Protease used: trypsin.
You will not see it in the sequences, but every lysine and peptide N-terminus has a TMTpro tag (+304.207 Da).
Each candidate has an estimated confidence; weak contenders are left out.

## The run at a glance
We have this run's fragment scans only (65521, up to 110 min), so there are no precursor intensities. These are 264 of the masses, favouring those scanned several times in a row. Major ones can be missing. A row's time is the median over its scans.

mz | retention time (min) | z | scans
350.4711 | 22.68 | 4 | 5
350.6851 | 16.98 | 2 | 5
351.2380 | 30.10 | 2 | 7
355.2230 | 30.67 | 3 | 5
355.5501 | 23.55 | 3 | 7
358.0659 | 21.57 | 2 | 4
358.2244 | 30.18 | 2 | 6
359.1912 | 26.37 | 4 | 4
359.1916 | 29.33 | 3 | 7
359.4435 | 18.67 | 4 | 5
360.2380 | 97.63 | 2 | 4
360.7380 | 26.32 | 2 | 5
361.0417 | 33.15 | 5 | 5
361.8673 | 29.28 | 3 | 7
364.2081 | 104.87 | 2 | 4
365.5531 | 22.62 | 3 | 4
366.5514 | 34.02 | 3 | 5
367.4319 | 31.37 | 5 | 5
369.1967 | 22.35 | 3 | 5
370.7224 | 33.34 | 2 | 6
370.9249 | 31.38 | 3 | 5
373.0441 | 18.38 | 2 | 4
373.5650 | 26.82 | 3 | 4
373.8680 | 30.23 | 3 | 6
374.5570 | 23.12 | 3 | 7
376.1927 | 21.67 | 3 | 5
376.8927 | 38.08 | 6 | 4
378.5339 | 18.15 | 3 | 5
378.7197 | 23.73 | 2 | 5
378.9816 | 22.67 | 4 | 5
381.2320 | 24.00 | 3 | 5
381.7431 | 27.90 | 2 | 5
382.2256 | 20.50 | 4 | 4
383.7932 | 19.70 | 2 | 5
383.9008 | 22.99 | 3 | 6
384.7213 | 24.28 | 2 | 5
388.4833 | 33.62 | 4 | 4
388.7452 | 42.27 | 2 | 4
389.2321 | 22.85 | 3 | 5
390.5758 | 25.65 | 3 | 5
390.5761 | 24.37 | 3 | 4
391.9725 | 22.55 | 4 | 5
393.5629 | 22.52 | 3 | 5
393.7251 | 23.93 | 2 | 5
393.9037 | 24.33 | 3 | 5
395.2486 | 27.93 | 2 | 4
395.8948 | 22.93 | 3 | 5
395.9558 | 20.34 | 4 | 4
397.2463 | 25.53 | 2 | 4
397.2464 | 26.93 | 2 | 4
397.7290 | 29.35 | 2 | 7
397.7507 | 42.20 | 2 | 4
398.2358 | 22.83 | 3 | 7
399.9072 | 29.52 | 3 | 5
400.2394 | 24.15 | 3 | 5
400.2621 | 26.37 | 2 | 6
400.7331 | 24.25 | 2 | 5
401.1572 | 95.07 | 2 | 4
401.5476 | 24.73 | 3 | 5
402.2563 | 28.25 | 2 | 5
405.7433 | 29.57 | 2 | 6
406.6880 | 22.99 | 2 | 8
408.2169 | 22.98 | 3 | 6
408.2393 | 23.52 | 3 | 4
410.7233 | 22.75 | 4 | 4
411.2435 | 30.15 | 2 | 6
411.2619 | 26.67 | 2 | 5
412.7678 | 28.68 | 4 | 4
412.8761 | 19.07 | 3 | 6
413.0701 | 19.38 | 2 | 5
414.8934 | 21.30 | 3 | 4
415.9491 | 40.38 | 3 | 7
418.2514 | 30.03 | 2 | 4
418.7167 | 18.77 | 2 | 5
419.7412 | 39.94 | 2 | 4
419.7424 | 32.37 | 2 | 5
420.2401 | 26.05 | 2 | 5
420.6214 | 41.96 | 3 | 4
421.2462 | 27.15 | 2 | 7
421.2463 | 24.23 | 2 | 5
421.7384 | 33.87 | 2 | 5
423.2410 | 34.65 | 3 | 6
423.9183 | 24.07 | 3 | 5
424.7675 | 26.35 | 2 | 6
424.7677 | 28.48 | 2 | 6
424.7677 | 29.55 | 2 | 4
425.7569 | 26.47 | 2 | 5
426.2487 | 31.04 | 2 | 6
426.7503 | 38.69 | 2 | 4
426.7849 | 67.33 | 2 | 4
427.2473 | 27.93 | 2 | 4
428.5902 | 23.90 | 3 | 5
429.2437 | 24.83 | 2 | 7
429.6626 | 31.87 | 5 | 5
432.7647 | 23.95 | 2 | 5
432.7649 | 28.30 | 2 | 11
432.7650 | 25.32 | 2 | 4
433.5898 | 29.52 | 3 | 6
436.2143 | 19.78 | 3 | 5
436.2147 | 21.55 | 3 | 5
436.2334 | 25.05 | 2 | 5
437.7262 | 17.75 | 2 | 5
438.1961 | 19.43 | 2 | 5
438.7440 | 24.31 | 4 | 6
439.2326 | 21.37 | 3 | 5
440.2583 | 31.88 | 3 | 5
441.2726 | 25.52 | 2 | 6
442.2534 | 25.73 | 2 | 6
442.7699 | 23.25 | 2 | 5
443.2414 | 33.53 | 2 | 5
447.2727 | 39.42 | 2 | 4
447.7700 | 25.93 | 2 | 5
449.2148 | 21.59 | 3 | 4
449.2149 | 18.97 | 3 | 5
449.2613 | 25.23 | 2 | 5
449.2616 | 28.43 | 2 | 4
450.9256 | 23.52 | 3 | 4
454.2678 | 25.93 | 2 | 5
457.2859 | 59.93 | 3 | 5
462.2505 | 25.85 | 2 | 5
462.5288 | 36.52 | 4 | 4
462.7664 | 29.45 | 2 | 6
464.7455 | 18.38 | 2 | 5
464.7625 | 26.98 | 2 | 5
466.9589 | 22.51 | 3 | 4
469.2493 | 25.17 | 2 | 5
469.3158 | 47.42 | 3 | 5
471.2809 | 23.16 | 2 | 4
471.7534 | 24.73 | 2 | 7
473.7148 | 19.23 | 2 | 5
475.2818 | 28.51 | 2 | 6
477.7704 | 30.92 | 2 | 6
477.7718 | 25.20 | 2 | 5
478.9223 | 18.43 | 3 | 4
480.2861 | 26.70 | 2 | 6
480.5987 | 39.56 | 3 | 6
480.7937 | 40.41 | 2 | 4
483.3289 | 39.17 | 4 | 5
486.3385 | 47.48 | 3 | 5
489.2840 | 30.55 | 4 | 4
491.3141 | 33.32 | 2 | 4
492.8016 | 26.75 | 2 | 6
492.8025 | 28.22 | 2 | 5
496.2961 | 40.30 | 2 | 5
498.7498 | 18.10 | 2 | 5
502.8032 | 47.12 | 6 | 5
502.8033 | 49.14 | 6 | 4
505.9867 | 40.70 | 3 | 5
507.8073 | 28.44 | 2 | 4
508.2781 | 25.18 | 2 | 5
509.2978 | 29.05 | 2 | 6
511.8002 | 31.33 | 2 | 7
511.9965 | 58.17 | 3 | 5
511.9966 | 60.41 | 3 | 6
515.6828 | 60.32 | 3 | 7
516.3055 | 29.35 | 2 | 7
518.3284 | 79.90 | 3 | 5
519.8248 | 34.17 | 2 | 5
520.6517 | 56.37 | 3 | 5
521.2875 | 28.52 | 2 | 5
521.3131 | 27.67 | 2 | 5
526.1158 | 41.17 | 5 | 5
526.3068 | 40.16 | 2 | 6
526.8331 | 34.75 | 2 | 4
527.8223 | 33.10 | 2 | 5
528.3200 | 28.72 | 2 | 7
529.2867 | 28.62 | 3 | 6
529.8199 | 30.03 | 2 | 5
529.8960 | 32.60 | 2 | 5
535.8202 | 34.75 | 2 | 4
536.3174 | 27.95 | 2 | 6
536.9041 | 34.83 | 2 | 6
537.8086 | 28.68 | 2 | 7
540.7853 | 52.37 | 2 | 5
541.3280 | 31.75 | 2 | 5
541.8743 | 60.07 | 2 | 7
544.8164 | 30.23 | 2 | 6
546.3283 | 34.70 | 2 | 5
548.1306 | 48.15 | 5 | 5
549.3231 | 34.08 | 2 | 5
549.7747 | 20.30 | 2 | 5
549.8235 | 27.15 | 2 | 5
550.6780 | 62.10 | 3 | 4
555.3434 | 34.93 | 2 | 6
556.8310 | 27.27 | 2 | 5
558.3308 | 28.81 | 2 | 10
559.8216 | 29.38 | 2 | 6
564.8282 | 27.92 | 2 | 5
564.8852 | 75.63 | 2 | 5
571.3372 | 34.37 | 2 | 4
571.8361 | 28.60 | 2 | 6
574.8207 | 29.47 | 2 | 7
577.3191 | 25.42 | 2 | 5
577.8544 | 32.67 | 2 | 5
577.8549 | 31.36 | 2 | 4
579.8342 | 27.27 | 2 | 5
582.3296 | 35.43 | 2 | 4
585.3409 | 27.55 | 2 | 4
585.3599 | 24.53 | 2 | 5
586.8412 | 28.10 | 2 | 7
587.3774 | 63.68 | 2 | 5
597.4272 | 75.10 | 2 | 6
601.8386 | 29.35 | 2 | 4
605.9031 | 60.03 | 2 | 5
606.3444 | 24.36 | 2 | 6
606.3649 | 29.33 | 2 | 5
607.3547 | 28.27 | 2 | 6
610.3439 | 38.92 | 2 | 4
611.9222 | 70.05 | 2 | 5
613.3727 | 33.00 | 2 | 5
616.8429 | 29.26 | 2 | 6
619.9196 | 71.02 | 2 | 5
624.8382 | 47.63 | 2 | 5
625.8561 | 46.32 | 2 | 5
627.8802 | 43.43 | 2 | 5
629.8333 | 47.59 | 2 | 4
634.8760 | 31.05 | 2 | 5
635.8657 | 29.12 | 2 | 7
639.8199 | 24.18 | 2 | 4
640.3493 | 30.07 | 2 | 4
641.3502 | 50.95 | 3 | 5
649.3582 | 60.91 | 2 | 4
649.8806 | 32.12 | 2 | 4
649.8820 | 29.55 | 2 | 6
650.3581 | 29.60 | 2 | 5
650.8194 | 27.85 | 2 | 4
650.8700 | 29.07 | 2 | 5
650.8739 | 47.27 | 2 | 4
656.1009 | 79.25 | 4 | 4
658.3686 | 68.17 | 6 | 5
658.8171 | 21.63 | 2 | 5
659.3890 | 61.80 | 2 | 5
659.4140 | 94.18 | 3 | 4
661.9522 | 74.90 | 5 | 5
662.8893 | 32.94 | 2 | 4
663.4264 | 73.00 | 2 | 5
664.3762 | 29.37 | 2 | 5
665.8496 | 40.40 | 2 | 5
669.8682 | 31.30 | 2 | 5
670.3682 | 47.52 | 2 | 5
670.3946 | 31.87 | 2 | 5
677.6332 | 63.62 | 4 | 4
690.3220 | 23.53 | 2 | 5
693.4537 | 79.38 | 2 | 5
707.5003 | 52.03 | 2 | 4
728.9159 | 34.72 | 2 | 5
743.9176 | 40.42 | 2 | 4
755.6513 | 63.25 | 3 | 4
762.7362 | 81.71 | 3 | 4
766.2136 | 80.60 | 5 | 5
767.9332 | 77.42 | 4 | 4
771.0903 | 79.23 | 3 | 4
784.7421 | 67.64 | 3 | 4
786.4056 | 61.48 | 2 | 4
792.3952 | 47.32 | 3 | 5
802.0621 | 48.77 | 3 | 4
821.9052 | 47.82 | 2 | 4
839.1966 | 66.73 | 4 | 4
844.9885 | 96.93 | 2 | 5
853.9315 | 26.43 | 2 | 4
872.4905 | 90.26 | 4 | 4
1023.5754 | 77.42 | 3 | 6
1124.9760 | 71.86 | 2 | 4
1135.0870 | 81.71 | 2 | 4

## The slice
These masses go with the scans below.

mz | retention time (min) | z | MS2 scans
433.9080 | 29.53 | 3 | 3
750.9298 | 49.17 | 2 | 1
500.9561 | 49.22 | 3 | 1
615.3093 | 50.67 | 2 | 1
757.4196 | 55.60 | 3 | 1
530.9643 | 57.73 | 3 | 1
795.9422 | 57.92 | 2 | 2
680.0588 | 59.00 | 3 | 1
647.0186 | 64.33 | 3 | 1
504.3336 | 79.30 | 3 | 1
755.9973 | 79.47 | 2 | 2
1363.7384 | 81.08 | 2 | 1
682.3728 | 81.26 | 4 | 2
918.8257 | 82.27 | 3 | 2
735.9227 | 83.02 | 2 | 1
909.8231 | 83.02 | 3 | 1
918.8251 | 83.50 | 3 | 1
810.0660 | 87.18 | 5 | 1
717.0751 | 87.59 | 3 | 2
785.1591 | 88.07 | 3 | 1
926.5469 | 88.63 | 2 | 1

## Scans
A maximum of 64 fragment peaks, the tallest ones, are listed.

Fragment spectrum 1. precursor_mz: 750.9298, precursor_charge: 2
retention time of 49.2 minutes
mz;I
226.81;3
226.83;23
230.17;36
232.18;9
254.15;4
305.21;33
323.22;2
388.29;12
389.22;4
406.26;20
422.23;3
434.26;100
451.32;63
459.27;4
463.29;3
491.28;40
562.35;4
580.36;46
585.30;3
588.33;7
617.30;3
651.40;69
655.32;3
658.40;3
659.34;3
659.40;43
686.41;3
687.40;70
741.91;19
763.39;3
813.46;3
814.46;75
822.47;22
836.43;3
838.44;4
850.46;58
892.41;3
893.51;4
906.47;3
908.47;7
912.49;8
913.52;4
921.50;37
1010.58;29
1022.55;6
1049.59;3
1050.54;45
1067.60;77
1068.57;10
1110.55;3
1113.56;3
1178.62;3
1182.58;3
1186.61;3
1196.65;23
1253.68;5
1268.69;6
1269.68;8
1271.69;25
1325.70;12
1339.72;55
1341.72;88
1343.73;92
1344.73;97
Identified fragments: 451.32 y1, 580.36 y2, 651.40 y3, 814.46 y4, 913.52 y5, 1010.58 y6, 1067.60 y7, 434.26 b1, 491.28 b2, 588.33 b3, 687.40 b4, 850.46 b5, 921.50 b6, 1050.54 b7, 562.35 y2-H2O, 1049.59 y7-H2O, 406.26 a1, 463.29 a2, 659.40 a4, 822.47 a5, 893.51 a6, 1022.55 a7, 254.15 internal GPV, 305.21 intact tag
Interpretation: EGPVYAEK (0.99)

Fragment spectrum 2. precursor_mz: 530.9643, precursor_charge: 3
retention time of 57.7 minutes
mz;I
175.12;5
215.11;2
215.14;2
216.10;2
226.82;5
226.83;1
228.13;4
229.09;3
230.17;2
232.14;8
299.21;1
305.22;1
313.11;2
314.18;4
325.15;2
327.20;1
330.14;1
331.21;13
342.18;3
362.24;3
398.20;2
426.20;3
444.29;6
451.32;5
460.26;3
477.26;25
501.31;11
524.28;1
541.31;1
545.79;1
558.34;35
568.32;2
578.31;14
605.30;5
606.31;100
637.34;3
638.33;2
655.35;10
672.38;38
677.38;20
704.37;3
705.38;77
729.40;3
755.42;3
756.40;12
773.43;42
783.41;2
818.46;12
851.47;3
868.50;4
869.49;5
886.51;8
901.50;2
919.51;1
Identified fragments: 175.12 y1, 232.14 y2, 331.21 y3, 444.29 y4, 501.31 y5, 558.34 y6, 672.38 y7, 773.43 y8, 886.51 y9, 362.24 b1, 477.26 b2, 606.31 b3, 705.38 b4, 818.46 b5, 919.51 b6, 215.11 y2-NH3, 314.18 y3-NH3, 541.31 y6-NH3, 655.35 y7-NH3, 755.42 y8-H2O, 756.40 y8-NH3, 868.50 y9-H2O, 869.49 y9-NH3, 901.50 b6-H2O, 578.31 a3, 677.38 a4, 215.14 internal LT, 216.10 internal TN, 228.13 internal GGL, 229.09 internal NGG, 327.20 internal GGLV, 330.14 internal TNGG, 342.18 internal NGGL, 305.22 intact tag
Interpretation: GDEVLTNGGLVGR (0.99)

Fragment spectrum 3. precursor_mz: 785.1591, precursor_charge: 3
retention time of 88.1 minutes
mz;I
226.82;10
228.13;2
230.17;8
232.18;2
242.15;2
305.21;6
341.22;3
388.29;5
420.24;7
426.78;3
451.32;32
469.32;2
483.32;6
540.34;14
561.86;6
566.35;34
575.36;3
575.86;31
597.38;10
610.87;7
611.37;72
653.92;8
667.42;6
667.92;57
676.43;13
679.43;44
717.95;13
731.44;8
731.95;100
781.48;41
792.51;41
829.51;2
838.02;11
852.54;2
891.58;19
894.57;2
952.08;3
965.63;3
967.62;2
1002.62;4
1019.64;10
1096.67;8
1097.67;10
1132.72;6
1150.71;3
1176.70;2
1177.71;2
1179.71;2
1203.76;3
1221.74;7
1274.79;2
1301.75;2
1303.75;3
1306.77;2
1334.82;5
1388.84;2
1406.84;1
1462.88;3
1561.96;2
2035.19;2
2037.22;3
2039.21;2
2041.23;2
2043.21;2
Identified fragments: 451.32 y1, 566.35 y2, 679.43 y3, 792.51 y4, 891.58 y5, 1019.64 y6, 1132.72 y7, 1203.76 y8, 1274.79 y9, 1388.84 y10, 967.62 y12^2+, 420.24 b1, 852.54 b2, 426.78 b2^2+, 965.63 b3, 483.32 b3^2+, 540.34 b4^2+, 1150.71 b5, 575.86 b5^2+, 1221.74 b6, 611.37 b6^2+, 1334.82 b7, 667.92 b7^2+, 1462.88 b8, 731.95 b8^2+, 1561.96 b9, 781.48 b9^2+, 838.02 b10^2+, 894.57 b11^2+, 952.08 b12^2+, 1002.62 y6-NH3, 829.51 b10-NH3^2+, 228.13 internal IN, 242.15 internal LQ, 341.22 internal LQV, 305.21 intact tag
Interpretation: DKINAALQVILDK (0.99)

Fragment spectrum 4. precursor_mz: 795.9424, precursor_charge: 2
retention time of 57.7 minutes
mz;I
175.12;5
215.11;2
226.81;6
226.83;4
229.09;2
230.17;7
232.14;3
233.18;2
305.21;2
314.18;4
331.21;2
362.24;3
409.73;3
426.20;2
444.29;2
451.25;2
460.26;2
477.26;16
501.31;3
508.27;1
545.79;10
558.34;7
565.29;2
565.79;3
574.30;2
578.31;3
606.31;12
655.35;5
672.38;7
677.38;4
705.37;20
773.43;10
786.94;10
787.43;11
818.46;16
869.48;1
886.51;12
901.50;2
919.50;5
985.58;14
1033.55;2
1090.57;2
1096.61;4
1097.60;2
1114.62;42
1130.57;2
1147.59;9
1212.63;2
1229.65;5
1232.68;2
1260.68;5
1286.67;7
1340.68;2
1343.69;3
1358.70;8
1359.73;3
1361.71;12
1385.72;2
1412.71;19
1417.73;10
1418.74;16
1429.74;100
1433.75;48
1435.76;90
Same neutral mass as scan 2, at another charge and at about the same time. Shared peaks include scan 2's y2, y3, y4, y5, y6, y7, y8 and y9.
Identified fragments: 175.12 y1, 232.14 y2, 331.21 y3, 444.29 y4, 501.31 y5, 558.34 y6, 672.38 y7, 773.43 y8, 886.51 y9, 985.58 y10, 1114.62 y11, 1229.65 y12, 362.24 b1, 477.26 b2, 606.31 b3, 705.37 b4, 818.46 b5, 919.50 b6, 1033.55 b7, 1090.57 b8, 1147.59 b9, 1260.68 b10, 1359.73 b11, 215.11 y2-NH3, 314.18 y3-NH3, 655.35 y7-NH3, 869.48 y9-NH3, 1096.61 y11-H2O, 1097.60 y11-NH3, 1212.63 y12-NH3, 901.50 b6-H2O, 1130.57 b9-NH3, 578.31 a3, 677.38 a4, 1232.68 a10, 786.94 precursor-H2O^2+, 787.43 precursor-NH3^2+, 229.09 internal NGG, 305.21 intact tag
Interpretation: GDEVLTNGGLVGR (0.99)

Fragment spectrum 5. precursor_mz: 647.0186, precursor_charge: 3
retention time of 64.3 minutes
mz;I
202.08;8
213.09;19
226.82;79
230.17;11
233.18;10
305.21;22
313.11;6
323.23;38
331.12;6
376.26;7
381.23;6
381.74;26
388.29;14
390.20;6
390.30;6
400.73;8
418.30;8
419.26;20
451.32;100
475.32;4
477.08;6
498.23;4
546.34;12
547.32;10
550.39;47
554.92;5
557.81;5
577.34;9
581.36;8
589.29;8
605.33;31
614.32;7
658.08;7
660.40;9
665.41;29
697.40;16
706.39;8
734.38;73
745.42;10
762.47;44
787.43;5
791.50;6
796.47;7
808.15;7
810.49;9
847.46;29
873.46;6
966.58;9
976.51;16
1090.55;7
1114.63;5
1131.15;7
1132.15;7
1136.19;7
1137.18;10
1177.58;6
Identified fragments: 451.32 y1, 550.39 y2, 665.41 y3, 762.47 y4, 381.74 y4^2+, 419.26 b1, 605.33 b2, 734.38 b3, 847.46 b4, 976.51 b5, 1090.55 b6, 1177.58 b7, 577.34 a2, 706.39 a3, 202.08 internal NS, 213.09 internal PD, 313.11 internal ENS-H2O, 331.12 internal ENS, 305.21 intact tag
Interpretation: NWELENSPDVK (0.99)

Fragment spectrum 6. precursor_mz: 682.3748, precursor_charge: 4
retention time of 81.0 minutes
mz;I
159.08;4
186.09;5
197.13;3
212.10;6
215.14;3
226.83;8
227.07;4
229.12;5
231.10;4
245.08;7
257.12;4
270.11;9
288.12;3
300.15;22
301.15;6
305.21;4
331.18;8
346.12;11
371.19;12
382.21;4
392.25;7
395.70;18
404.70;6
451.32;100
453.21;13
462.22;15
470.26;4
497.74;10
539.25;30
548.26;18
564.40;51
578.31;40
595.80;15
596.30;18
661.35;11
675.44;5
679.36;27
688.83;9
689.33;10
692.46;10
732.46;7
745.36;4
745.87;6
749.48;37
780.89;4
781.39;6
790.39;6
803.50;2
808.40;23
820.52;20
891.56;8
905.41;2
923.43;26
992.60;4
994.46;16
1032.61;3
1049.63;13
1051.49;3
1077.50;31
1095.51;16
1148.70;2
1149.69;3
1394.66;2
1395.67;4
Identified fragments: 451.32 y1, 564.40 y2, 692.46 y3, 749.48 y4, 820.52 y5, 891.56 y6, 992.60 y7, 1049.63 y8, 1148.70 y9, 392.25 b1, 578.31 b3, 679.36 b4, 808.40 b5, 923.43 b6, 994.46 b7, 1095.51 b8, 1394.66 b11, 675.44 y3-NH3, 732.46 y4-NH3, 803.50 y5-NH3, 661.35 b4-H2O, 790.39 b5-H2O, 905.41 b6-H2O, 1077.50 b8-H2O, 159.08 internal GT, 186.09 internal GQ, 197.13 internal TI-H2O, 215.14 internal TI, 227.07 internal ED-H2O, 229.12 internal DL, 231.10 internal ET, 245.08 internal ED, 257.12 internal AGQ, 270.11 internal GET-H2O, 288.12 internal GET, 300.15 internal IAD, 346.12 internal TED, 371.19 internal ADLA, 305.21 intact tag, 1149.69 y9 M+1
Interpretation: SGETEDATIADLAVGTAAGQIK (0.99)

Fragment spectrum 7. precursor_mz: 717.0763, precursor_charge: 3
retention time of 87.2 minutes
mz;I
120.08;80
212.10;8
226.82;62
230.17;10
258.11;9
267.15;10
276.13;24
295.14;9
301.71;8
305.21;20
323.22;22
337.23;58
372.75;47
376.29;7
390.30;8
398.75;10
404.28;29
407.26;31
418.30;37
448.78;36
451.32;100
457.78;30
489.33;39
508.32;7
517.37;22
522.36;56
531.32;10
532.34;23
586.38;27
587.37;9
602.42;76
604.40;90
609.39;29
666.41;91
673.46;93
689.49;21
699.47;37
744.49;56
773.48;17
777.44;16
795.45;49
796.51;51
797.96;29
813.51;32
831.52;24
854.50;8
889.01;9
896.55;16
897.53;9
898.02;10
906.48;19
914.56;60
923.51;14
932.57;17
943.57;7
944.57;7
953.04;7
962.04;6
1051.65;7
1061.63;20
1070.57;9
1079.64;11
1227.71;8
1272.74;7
Identified fragments: 451.32 y1, 522.36 y2, 609.39 y3, 666.41 y4, 795.45 y5, 923.51 y6, 1070.57 y7, 418.30 b1, 489.33 b2, 602.42 b3, 673.46 b4, 744.49 b5, 831.52 b6, 932.57 b7, 1079.64 b8, 777.44 y5-H2O, 906.48 y6-NH3, 813.51 b6-H2O, 914.56 b7-H2O, 1061.63 b8-H2O, 390.30 a1, 1051.65 a8, 258.11 internal QE, 267.15 internal FF-CO, 276.13 internal FQ, 295.14 internal FF, 120.08 Imm-F, 305.21 intact tag
Interpretation: IALAASTFFQEGSAK (0.99)

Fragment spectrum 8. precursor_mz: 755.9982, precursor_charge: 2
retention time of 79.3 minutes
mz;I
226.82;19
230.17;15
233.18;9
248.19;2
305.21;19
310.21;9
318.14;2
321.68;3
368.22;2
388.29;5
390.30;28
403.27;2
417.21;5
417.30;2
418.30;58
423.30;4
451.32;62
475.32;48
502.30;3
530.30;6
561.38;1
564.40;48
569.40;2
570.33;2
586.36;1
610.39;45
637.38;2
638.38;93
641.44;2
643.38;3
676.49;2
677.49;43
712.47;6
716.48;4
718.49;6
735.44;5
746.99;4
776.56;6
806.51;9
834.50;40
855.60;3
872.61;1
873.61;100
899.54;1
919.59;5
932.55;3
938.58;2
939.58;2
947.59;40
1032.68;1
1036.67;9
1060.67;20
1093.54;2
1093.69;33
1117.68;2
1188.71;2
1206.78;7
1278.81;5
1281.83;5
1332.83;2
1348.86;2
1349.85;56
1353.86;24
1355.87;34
Identified fragments: 451.32 y1, 564.40 y2, 677.49 y3, 776.56 y4, 873.61 y5, 1036.67 y6, 1093.69 y7, 418.30 b1, 475.32 b2, 638.38 b3, 735.44 b4, 834.50 b5, 947.59 b6, 1060.67 b7, 390.30 a1, 610.39 a3, 806.51 a5, 919.59 a6, 1032.68 a7, 746.99 precursor-H2O^2+, 310.21 internal PVI, 318.14 internal GYP, 417.21 internal GYPV, 423.30 internal PVII, 305.21 intact tag
Interpretation: IGYPVIIK (0.99)

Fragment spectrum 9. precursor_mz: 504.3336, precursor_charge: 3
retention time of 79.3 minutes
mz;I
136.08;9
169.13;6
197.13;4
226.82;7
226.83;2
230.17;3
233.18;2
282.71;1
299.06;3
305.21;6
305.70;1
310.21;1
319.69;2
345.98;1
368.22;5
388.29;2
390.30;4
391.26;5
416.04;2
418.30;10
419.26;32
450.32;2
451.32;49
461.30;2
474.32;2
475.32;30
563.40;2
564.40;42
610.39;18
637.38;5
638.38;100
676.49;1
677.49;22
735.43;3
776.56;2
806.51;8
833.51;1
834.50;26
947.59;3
The same neutral mass as scan 8, in a different charge state and at about the same time. Shared peaks include that scan's b3, b4, b5, b6, y1, y2, y3 and y4.
Identified fragments: 451.32 y1, 564.40 y2, 282.71 y2^2+, 677.49 y3, 776.56 y4, 418.30 b1, 475.32 b2, 638.38 b3, 735.43 b4, 834.50 b5, 947.59 b6, 390.30 a1, 610.39 a3, 806.51 a5, 169.13 internal PV-CO, 197.13 internal PV, 310.21 internal PVI, 136.08 Imm-Y, 305.21 intact tag
Interpretation: IGYPVIIK (0.99)

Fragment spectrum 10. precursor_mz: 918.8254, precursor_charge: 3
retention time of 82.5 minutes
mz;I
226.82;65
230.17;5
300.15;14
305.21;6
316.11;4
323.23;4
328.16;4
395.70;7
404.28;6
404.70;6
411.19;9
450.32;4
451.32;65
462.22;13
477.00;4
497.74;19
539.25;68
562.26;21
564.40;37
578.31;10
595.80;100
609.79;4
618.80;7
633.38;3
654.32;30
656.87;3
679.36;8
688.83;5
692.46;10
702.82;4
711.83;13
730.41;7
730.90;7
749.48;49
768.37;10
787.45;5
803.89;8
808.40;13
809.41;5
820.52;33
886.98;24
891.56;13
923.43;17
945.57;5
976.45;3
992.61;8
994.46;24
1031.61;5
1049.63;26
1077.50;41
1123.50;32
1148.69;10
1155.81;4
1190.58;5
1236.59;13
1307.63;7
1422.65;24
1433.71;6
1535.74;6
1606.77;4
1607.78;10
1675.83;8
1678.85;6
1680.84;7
Relative to scan 6, the neutral mass is about 27.98 Da heavier. Recurring here: scan 6's y2, y3, y4, y5, y6, y7, y8 and y9. Shifted by that mass: that scan's b8 to 1123.50, b11 to 1422.65.
Identified fragments: 451.32 y1, 564.40 y2, 692.46 y3, 749.48 y4, 820.52 y5, 891.56 y6, 992.61 y7, 1049.63 y8, 1148.69 y9, 578.31 b3, 679.36 b4, 808.40 b5, 923.43 b6, 994.46 b7, 1123.50 b8, 1236.59 b9, 1307.63 b10, 1422.65 b11, 1535.74 b12, 1606.77 b13, 1031.61 y8-H2O, 976.45 b7-H2O, 300.15 internal IAD, 316.11 internal EDA, 328.16 internal AAGQ, 305.21 intact tag
Interpretation: SGETEDAT[Formyl]IADLAVGTAAGQIK (0.90)

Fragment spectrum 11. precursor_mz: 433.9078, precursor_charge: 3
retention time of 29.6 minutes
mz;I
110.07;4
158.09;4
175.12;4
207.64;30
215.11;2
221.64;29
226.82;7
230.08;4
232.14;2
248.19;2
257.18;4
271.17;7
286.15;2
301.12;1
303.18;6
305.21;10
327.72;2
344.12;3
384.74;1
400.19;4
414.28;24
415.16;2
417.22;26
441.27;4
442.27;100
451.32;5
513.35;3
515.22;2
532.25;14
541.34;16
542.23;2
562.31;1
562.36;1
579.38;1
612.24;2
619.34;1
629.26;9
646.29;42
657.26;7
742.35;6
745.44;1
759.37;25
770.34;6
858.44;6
Identified fragments: 175.12 y1, 232.14 y2, 303.18 y3, 417.22 y4, 532.25 y5, 646.29 y6, 759.37 y7, 858.44 y8, 442.27 b1, 221.64 b1^2+, 541.34 b2, 271.17 b2^2+, 327.72 b3^2+, 384.74 b4^2+, 158.09 y1-NH3, 215.11 y2-NH3, 286.15 y3-NH3, 400.19 y4-NH3, 515.22 y5-NH3, 629.26 y6-NH3, 742.35 y7-NH3, 414.28 a1, 513.35 a2, 230.08 internal ND, 301.12 internal DNA, 344.12 internal NDN, 415.16 internal NDNA, 110.07 Imm-H, 305.21 intact tag
Interpretation: HVLNDNAGR (0.99)

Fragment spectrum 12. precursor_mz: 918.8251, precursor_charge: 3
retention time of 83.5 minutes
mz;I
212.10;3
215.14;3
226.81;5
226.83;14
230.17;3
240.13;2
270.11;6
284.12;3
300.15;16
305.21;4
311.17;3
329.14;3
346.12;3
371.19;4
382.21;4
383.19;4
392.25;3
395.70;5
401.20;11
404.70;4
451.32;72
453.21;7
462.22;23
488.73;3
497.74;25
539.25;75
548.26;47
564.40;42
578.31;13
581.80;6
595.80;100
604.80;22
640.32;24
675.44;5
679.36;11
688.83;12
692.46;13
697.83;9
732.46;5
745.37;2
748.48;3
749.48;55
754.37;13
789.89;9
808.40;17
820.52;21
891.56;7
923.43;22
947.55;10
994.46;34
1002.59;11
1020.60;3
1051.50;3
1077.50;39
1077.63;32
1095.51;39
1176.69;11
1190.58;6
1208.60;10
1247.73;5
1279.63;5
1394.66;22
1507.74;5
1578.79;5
The same precursor as scan 10. A modification may sit on another residue here, which would move the fragments between the two sites. The peaks in common include that scan's b6, b7, y1, y2, y3, y4, y5 and y6.
Identified fragments: 451.32 y1, 564.40 y2, 692.46 y3, 749.48 y4, 820.52 y5, 891.56 y6, 1020.60 y7, 1077.63 y8, 1176.69 y9, 1247.73 y10, 392.25 b1, 578.31 b3, 679.36 b4, 808.40 b5, 923.43 b6, 994.46 b7, 1095.51 b8, 1208.60 b9, 1279.63 b10, 1394.66 b11, 1507.74 b12, 1578.79 b13, 675.44 y3-NH3, 732.46 y4-NH3, 1002.59 y7-H2O, 1077.50 b8-H2O, 1190.58 b9-H2O, 215.14 internal TI, 300.15 internal IAD, 329.14 internal GT[Formyl]AA, 346.12 internal TED, 371.19 internal ADLA, 401.20 internal DATI, 305.21 intact tag
Interpretation: SGETEDATIADLAVGT[Formyl]AAGQIK (0.90)

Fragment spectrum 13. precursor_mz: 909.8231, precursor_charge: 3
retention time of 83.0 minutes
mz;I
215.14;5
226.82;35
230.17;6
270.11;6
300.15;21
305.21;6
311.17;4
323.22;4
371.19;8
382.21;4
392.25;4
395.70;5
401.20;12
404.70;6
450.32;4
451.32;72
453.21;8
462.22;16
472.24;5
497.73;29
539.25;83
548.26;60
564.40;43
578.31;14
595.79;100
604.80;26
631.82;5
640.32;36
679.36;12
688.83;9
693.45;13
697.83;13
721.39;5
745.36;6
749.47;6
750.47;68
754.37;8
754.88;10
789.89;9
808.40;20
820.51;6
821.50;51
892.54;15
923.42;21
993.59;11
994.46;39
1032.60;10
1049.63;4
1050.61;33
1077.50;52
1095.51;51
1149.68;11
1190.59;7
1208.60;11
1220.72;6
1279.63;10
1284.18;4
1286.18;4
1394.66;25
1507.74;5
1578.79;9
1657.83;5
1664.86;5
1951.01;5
Against scan 6, this peptide measures about 0.98 Da heavier. Shared peaks include that scan's b4, b5, b6, b7, b8, b11, y1 and y2. Moved by the same mass: scan 6's y3 to 693.45, y4 to 750.47, y5 to 821.50, y6 to 892.54, y7 to 993.59.
Identified fragments: 451.32 y1, 564.40 y2, 693.45 y3, 750.47 y4, 821.50 y5, 892.54 y6, 993.59 y7, 1050.61 y8, 1149.68 y9, 1220.72 y10, 392.25 b1, 578.31 b3, 679.36 b4, 808.40 b5, 923.42 b6, 994.46 b7, 1095.51 b8, 1208.60 b9, 1279.63 b10, 1394.66 b11, 1507.74 b12, 1578.79 b13, 1032.60 y8-H2O, 1077.50 b8-H2O, 1190.59 b9-H2O, 215.14 internal TI, 300.15 internal IAD, 371.19 internal ADLA, 401.20 internal DATI, 305.21 intact tag
Interpretation: SGETEDATIADLAVGTAAGQ[Deamidated]IK (0.99)

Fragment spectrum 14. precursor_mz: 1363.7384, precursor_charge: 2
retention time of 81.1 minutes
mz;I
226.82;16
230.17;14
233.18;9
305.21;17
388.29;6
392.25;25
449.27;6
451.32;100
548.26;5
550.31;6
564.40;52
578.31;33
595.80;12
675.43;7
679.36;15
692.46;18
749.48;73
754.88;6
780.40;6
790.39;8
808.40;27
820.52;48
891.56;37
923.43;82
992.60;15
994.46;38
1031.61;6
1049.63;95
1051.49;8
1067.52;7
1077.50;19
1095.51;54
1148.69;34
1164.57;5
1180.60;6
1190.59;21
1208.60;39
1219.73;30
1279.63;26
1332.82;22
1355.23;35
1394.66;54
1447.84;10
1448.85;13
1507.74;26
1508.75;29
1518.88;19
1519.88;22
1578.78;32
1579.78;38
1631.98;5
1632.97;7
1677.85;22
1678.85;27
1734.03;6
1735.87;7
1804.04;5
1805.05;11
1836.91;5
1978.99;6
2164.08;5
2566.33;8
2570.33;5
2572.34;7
Same neutral mass as scan 6, in a different charge state and at about the same time. Recurring here: scan 6's y2, y3, y4, y5, y6, y7, y8 and y9.
Identified fragments: 451.32 y1, 564.40 y2, 692.46 y3, 749.48 y4, 820.52 y5, 891.56 y6, 992.60 y7, 1049.63 y8, 1148.69 y9, 1219.73 y10, 1332.82 y11, 1447.84 y12, 1518.88 y13, 1631.98 y14, 1804.04 y16, 392.25 b1, 449.27 b2, 578.31 b3, 679.36 b4, 808.40 b5, 923.43 b6, 994.46 b7, 1095.51 b8, 1208.60 b9, 1279.63 b10, 1394.66 b11, 1507.74 b12, 1578.78 b13, 1677.85 b14, 675.43 y3-NH3, 1031.61 y8-H2O, 790.39 b5-H2O, 1077.50 b8-H2O, 1190.59 b9-H2O, 550.31 a3, 780.40 a5, 1067.52 a8, 1180.60 a9, 1355.23 precursor-NH3^2+, 305.21 intact tag, 1448.85 y12 M+1, 1508.75 b12 M+1, 1519.88 y13 M+1, 1579.78 b13 M+1, 1632.97 y14 M+1, 1678.85 b14 M+1, 1805.05 y16 M+1
Interpretation: SGETEDATIADLAVGTAAGQIK (0.99)

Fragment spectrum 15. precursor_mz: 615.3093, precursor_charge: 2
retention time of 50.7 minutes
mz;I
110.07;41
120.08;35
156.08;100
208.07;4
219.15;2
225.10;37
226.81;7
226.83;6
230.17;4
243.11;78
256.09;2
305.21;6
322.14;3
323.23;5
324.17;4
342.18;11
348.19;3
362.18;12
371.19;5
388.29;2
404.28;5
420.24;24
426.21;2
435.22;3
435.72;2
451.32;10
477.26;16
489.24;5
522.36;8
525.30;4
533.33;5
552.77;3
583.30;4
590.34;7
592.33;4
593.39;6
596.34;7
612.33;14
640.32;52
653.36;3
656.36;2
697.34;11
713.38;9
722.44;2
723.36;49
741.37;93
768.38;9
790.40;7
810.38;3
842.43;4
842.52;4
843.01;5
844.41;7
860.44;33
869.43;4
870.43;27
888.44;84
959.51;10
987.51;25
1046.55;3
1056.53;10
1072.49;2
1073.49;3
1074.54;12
Identified fragments: 156.08 y1, 243.11 y2, 342.18 y3, 489.24 y4, 810.38 y7, 420.24 b1, 477.26 b2, 640.32 b3, 741.37 b4, 888.44 b5, 987.51 b6, 1074.54 b7, 225.10 y2-H2O, 324.17 y3-H2O, 723.36 b4-H2O, 870.43 b5-H2O, 1056.53 b7-H2O, 612.33 a3, 713.38 a4, 860.44 a5, 959.51 a6, 1046.55 a7, 322.14 internal GYT, 435.22 internal TFVS, 110.07 Imm-H, 120.08 Imm-F, 305.21 intact tag
Interpretation: DGYTFVSH (0.99)

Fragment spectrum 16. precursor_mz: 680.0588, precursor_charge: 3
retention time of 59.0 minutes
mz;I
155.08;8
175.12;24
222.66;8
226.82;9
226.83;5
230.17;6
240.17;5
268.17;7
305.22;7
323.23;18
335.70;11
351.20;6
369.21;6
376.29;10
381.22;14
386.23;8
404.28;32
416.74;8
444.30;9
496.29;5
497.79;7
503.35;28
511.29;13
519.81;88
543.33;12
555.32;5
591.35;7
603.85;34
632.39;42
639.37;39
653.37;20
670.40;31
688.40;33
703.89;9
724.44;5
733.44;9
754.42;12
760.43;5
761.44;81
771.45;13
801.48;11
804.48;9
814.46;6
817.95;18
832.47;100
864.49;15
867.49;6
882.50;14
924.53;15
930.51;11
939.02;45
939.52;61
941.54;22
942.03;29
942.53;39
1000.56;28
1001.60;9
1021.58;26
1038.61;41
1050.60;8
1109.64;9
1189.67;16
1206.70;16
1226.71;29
Identified fragments: 175.12 y1, 444.30 y3, 222.66 y3^2+, 670.40 y5, 335.70 y5^2+, 771.45 y6, 386.23 y6^2+, 1038.61 y9, 519.81 y9^2+, 1109.64 y10, 555.32 y10^2+, 1206.70 y11, 603.85 y11^2+, 639.37 y12^2+, 703.89 y13^2+, 817.95 y15^2+, 404.28 b1, 503.35 b2, 632.39 b3, 761.44 b4, 832.47 b5, 1000.56 b7, 653.37 y5-NH3, 754.42 y6-NH3, 924.53 y8-NH3, 1021.58 y9-NH3, 511.29 y9-NH3^2+, 1189.67 y11-NH3, 814.46 b5-H2O, 376.29 a1, 733.44 a4, 804.48 a5, 155.08 internal PG, 268.17 internal PGI, 369.21 internal PGIT, 496.29 internal PELR, 305.22 intact tag
Interpretation: VVEEAPAPGITPELRR (0.99)

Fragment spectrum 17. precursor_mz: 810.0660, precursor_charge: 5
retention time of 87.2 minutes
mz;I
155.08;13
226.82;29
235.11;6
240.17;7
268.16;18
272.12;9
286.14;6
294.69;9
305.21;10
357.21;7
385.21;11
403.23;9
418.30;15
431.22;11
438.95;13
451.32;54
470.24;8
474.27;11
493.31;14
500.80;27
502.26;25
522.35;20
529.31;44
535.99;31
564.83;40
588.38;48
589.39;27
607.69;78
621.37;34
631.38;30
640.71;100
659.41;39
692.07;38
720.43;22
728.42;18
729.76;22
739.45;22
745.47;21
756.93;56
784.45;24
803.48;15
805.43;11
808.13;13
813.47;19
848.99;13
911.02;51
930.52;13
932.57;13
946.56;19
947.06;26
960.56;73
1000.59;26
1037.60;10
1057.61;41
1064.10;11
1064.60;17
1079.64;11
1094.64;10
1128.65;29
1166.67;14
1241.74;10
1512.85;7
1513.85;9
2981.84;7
Identified fragments: 451.32 y1, 588.38 y2, 294.69 y2^2+, 659.41 y3, 1000.59 y6, 500.80 y6^2+, 1057.61 y7, 529.31 y7^2+, 1128.65 y8, 564.83 y8^2+, 1241.74 y9, 621.37 y9^2+, 728.42 y11^2+, 1512.85 y12, 756.93 y12^2+, 813.47 y13^2+, 848.99 y14^2+, 930.52 y15^2+, 1064.10 y18^2+, 418.30 b1, 745.47 b4, 589.39 b5^2+, 438.95 b6^3+, 739.45 b7^2+, 493.31 b7^3+, 803.48 b8^2+, 535.99 b8^3+, 911.02 b10^2+, 607.69 b10^3+, 960.56 b11^2+, 640.71 b11^3+, 1037.60 b13^2+, 692.07 b13^3+, 729.76 b14^3+, 1166.67 b15-H2O^2+, 155.08 internal PG, 235.11 internal YA, 268.16 internal PGI, 272.12 internal GDV, 286.14 internal IGD, 385.21 internal IGDV, 431.22 internal PGIY, 502.26 internal PGIYA, 305.21 intact tag, 1064.60 y18^2+ M+1, 1513.85 y12 M+1
Interpretation: IIVDKHYQTNVPGIYAIGDVIAGPMLAHK (0.99)

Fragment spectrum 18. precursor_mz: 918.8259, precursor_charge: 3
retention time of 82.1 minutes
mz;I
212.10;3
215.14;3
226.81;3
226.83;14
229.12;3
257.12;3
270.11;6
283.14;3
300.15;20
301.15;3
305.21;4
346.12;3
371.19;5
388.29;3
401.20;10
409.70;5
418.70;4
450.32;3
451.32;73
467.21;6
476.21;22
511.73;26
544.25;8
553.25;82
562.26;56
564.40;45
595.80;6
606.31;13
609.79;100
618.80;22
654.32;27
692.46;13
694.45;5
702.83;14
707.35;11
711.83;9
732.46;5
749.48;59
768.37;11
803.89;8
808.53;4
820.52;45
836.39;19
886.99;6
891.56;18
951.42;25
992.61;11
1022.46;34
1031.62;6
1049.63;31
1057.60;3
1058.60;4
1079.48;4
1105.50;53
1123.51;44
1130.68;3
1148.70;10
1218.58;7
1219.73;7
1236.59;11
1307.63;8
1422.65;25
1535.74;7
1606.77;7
The same precursor as scan 10 and at about the same time. A modification may sit on another residue here, which would move the fragments between the two sites. Recurring here: that scan's y2, y3, y4, y5, y6, y7, y8 and y9.
Identified fragments: 451.32 y1, 564.40 y2, 692.46 y3, 749.48 y4, 820.52 y5, 891.56 y6, 992.61 y7, 1049.63 y8, 1148.70 y9, 1219.73 y10, 606.31 b3, 707.35 b4, 836.39 b5, 951.42 b6, 1022.46 b7, 1123.51 b8, 1236.59 b9, 1307.63 b10, 1422.65 b11, 1535.74 b12, 1606.77 b13, 732.46 y4-NH3, 1031.62 y8-H2O, 1130.68 y9-H2O, 1105.50 b8-H2O, 1218.58 b9-H2O, 215.14 internal TI, 229.12 internal DL, 257.12 internal AGQ, 300.15 internal IAD, 301.15 internal GTAA, 346.12 internal TED, 371.19 internal ADLA, 401.20 internal DATI, 305.21 intact tag
Interpretation: S[Formyl]GETEDATIADLAVGTAAGQIK (0.85)

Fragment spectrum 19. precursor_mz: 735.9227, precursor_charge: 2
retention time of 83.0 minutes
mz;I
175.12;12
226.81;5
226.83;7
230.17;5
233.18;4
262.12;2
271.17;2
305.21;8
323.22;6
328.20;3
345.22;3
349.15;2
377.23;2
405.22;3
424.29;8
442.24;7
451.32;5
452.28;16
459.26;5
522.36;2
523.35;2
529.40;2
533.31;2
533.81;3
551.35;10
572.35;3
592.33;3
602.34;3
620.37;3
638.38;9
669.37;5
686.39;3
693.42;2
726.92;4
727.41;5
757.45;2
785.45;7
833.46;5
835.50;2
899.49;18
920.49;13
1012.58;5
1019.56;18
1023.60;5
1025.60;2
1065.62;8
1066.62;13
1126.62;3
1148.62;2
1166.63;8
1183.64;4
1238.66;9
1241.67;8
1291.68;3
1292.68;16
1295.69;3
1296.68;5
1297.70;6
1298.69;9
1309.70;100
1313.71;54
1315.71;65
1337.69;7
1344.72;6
Identified fragments: 175.12 y1, 345.22 y3, 459.26 y4, 572.35 y5, 686.39 y6, 833.46 y7, 920.49 y8, 1019.56 y9, 452.28 b1, 551.35 b2, 638.38 b3, 785.45 b4, 899.49 b5, 1012.58 b6, 1126.62 b7, 1183.64 b8, 271.17 y2-NH3, 328.20 y3-NH3, 442.24 y4-NH3, 669.37 y6-NH3, 620.37 b3-H2O, 424.29 a1, 523.35 a2, 757.45 a4, 726.92 precursor-H2O^2+, 727.41 precursor-NH3^2+, 349.15 internal SFN, 305.21 intact tag
Interpretation: FVSFNINGLR (0.99)

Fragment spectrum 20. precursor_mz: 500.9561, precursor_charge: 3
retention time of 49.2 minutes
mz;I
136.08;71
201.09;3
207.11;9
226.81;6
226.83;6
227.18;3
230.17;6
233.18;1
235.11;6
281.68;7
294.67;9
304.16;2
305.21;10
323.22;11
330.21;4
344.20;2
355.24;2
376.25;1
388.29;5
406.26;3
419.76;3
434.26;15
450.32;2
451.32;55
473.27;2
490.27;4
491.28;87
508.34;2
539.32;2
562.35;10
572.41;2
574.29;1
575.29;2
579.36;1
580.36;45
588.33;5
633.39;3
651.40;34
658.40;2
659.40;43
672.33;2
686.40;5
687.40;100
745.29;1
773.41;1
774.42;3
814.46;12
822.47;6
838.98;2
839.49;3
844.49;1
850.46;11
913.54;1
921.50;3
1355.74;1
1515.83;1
Same neutral mass as scan 1, in a different charge state and at about the same time. Shared peaks include scan 1's b4, b5, b6, y1, y2, y3, y4 and y5.
Identified fragments: 451.32 y1, 580.36 y2, 651.40 y3, 814.46 y4, 913.54 y5, 434.26 b1, 491.28 b2, 588.33 b3, 687.40 b4, 850.46 b5, 921.50 b6, 562.35 y2-H2O, 281.68 y2-H2O^2+, 633.39 y3-H2O, 473.27 b2-H2O, 406.26 a1, 659.40 a4, 822.47 a5, 201.09 internal AE, 207.11 internal YA-CO, 235.11 internal YA, 136.08 Imm-Y, 305.21 intact tag
Interpretation: EGPVYAEK (0.99)

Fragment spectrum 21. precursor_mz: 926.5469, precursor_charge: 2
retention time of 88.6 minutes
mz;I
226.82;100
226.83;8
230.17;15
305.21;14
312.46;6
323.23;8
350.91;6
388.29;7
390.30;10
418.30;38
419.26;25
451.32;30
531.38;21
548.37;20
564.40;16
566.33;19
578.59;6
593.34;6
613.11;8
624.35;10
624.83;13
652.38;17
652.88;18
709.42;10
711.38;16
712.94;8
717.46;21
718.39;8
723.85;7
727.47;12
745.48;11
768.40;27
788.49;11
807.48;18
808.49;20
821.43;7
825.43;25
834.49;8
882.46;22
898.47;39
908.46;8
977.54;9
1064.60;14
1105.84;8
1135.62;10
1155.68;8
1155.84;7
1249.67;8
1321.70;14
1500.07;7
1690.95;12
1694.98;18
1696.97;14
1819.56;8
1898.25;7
Identified fragments: 451.32 y1, 564.40 y2, 727.47 y3, 1064.60 y6, 1135.62 y7, 1321.70 y8, 418.30 b1, 531.38 b2, 717.46 b3, 788.49 b4, 390.30 a1, 305.21 intact tag
Interpretation: LLWASSYYLK (0.99)

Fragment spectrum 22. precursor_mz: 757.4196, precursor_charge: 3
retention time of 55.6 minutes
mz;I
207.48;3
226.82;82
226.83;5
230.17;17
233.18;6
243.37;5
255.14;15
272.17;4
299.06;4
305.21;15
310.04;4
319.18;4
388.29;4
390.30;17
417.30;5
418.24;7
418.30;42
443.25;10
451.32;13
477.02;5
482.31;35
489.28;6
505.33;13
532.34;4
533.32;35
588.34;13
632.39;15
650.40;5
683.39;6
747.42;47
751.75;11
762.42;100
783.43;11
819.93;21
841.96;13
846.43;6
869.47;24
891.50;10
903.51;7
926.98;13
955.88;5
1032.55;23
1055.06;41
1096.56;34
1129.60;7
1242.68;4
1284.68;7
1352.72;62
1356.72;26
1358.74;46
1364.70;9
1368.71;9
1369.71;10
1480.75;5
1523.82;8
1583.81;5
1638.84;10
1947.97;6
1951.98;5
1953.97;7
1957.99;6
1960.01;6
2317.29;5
Identified fragments: 418.24 y4, 489.28 y5, 588.34 y6, 846.43 y8, 683.39 y10^2+, 1523.82 y12, 762.42 y12^2+, 1638.84 y13, 819.93 y13^2+, 869.47 y14^2+, 926.98 y15^2+, 418.30 b1, 533.32 b2, 632.39 b3, 747.42 b4, 841.96 b10^2+, 891.50 b11^2+, 390.30 a1, 505.33 a2, 751.75 precursor-NH3^3+, 305.21 intact tag
Interpretation: IDVN[Deamidated]GTSKEEVASGVR (0.99)

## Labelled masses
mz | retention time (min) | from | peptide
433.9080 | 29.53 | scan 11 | HVLNDNAGR
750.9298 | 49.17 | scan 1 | EGPVYAEK
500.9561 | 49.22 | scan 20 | EGPVYAEK
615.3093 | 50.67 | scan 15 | DGYTFVSH
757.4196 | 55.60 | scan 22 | IDVN[Deamidated]GTSKEEVASGVR
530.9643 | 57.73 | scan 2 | GDEVLTNGGLVGR
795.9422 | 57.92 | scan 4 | GDEVLTNGGLVGR
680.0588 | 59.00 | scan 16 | VVEEAPAPGITPELRR
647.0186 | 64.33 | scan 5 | NWELENSPDVK
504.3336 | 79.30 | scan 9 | IGYPVIIK
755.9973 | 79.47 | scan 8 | IGYPVIIK
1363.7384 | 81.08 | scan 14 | SGETEDATIADLAVGTAAGQIK
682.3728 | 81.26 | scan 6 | SGETEDATIADLAVGTAAGQIK
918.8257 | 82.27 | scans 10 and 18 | SGETEDAT[Formyl]IADLAVGTAAGQIK
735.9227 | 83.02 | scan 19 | FVSFNINGLR
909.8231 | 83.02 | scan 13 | SGETEDATIADLAVGTAAGQ[Deamidated]IK
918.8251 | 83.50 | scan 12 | SGETEDATIADLAVGT[Formyl]AAGQIK
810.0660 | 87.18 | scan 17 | IIVDKHYQTNVPGIYAIGDVIAGPMLAHK
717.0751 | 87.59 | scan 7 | IALAASTFFQEGSAK
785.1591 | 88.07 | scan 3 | DKINAALQVILDK
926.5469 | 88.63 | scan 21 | LLWASSYYLK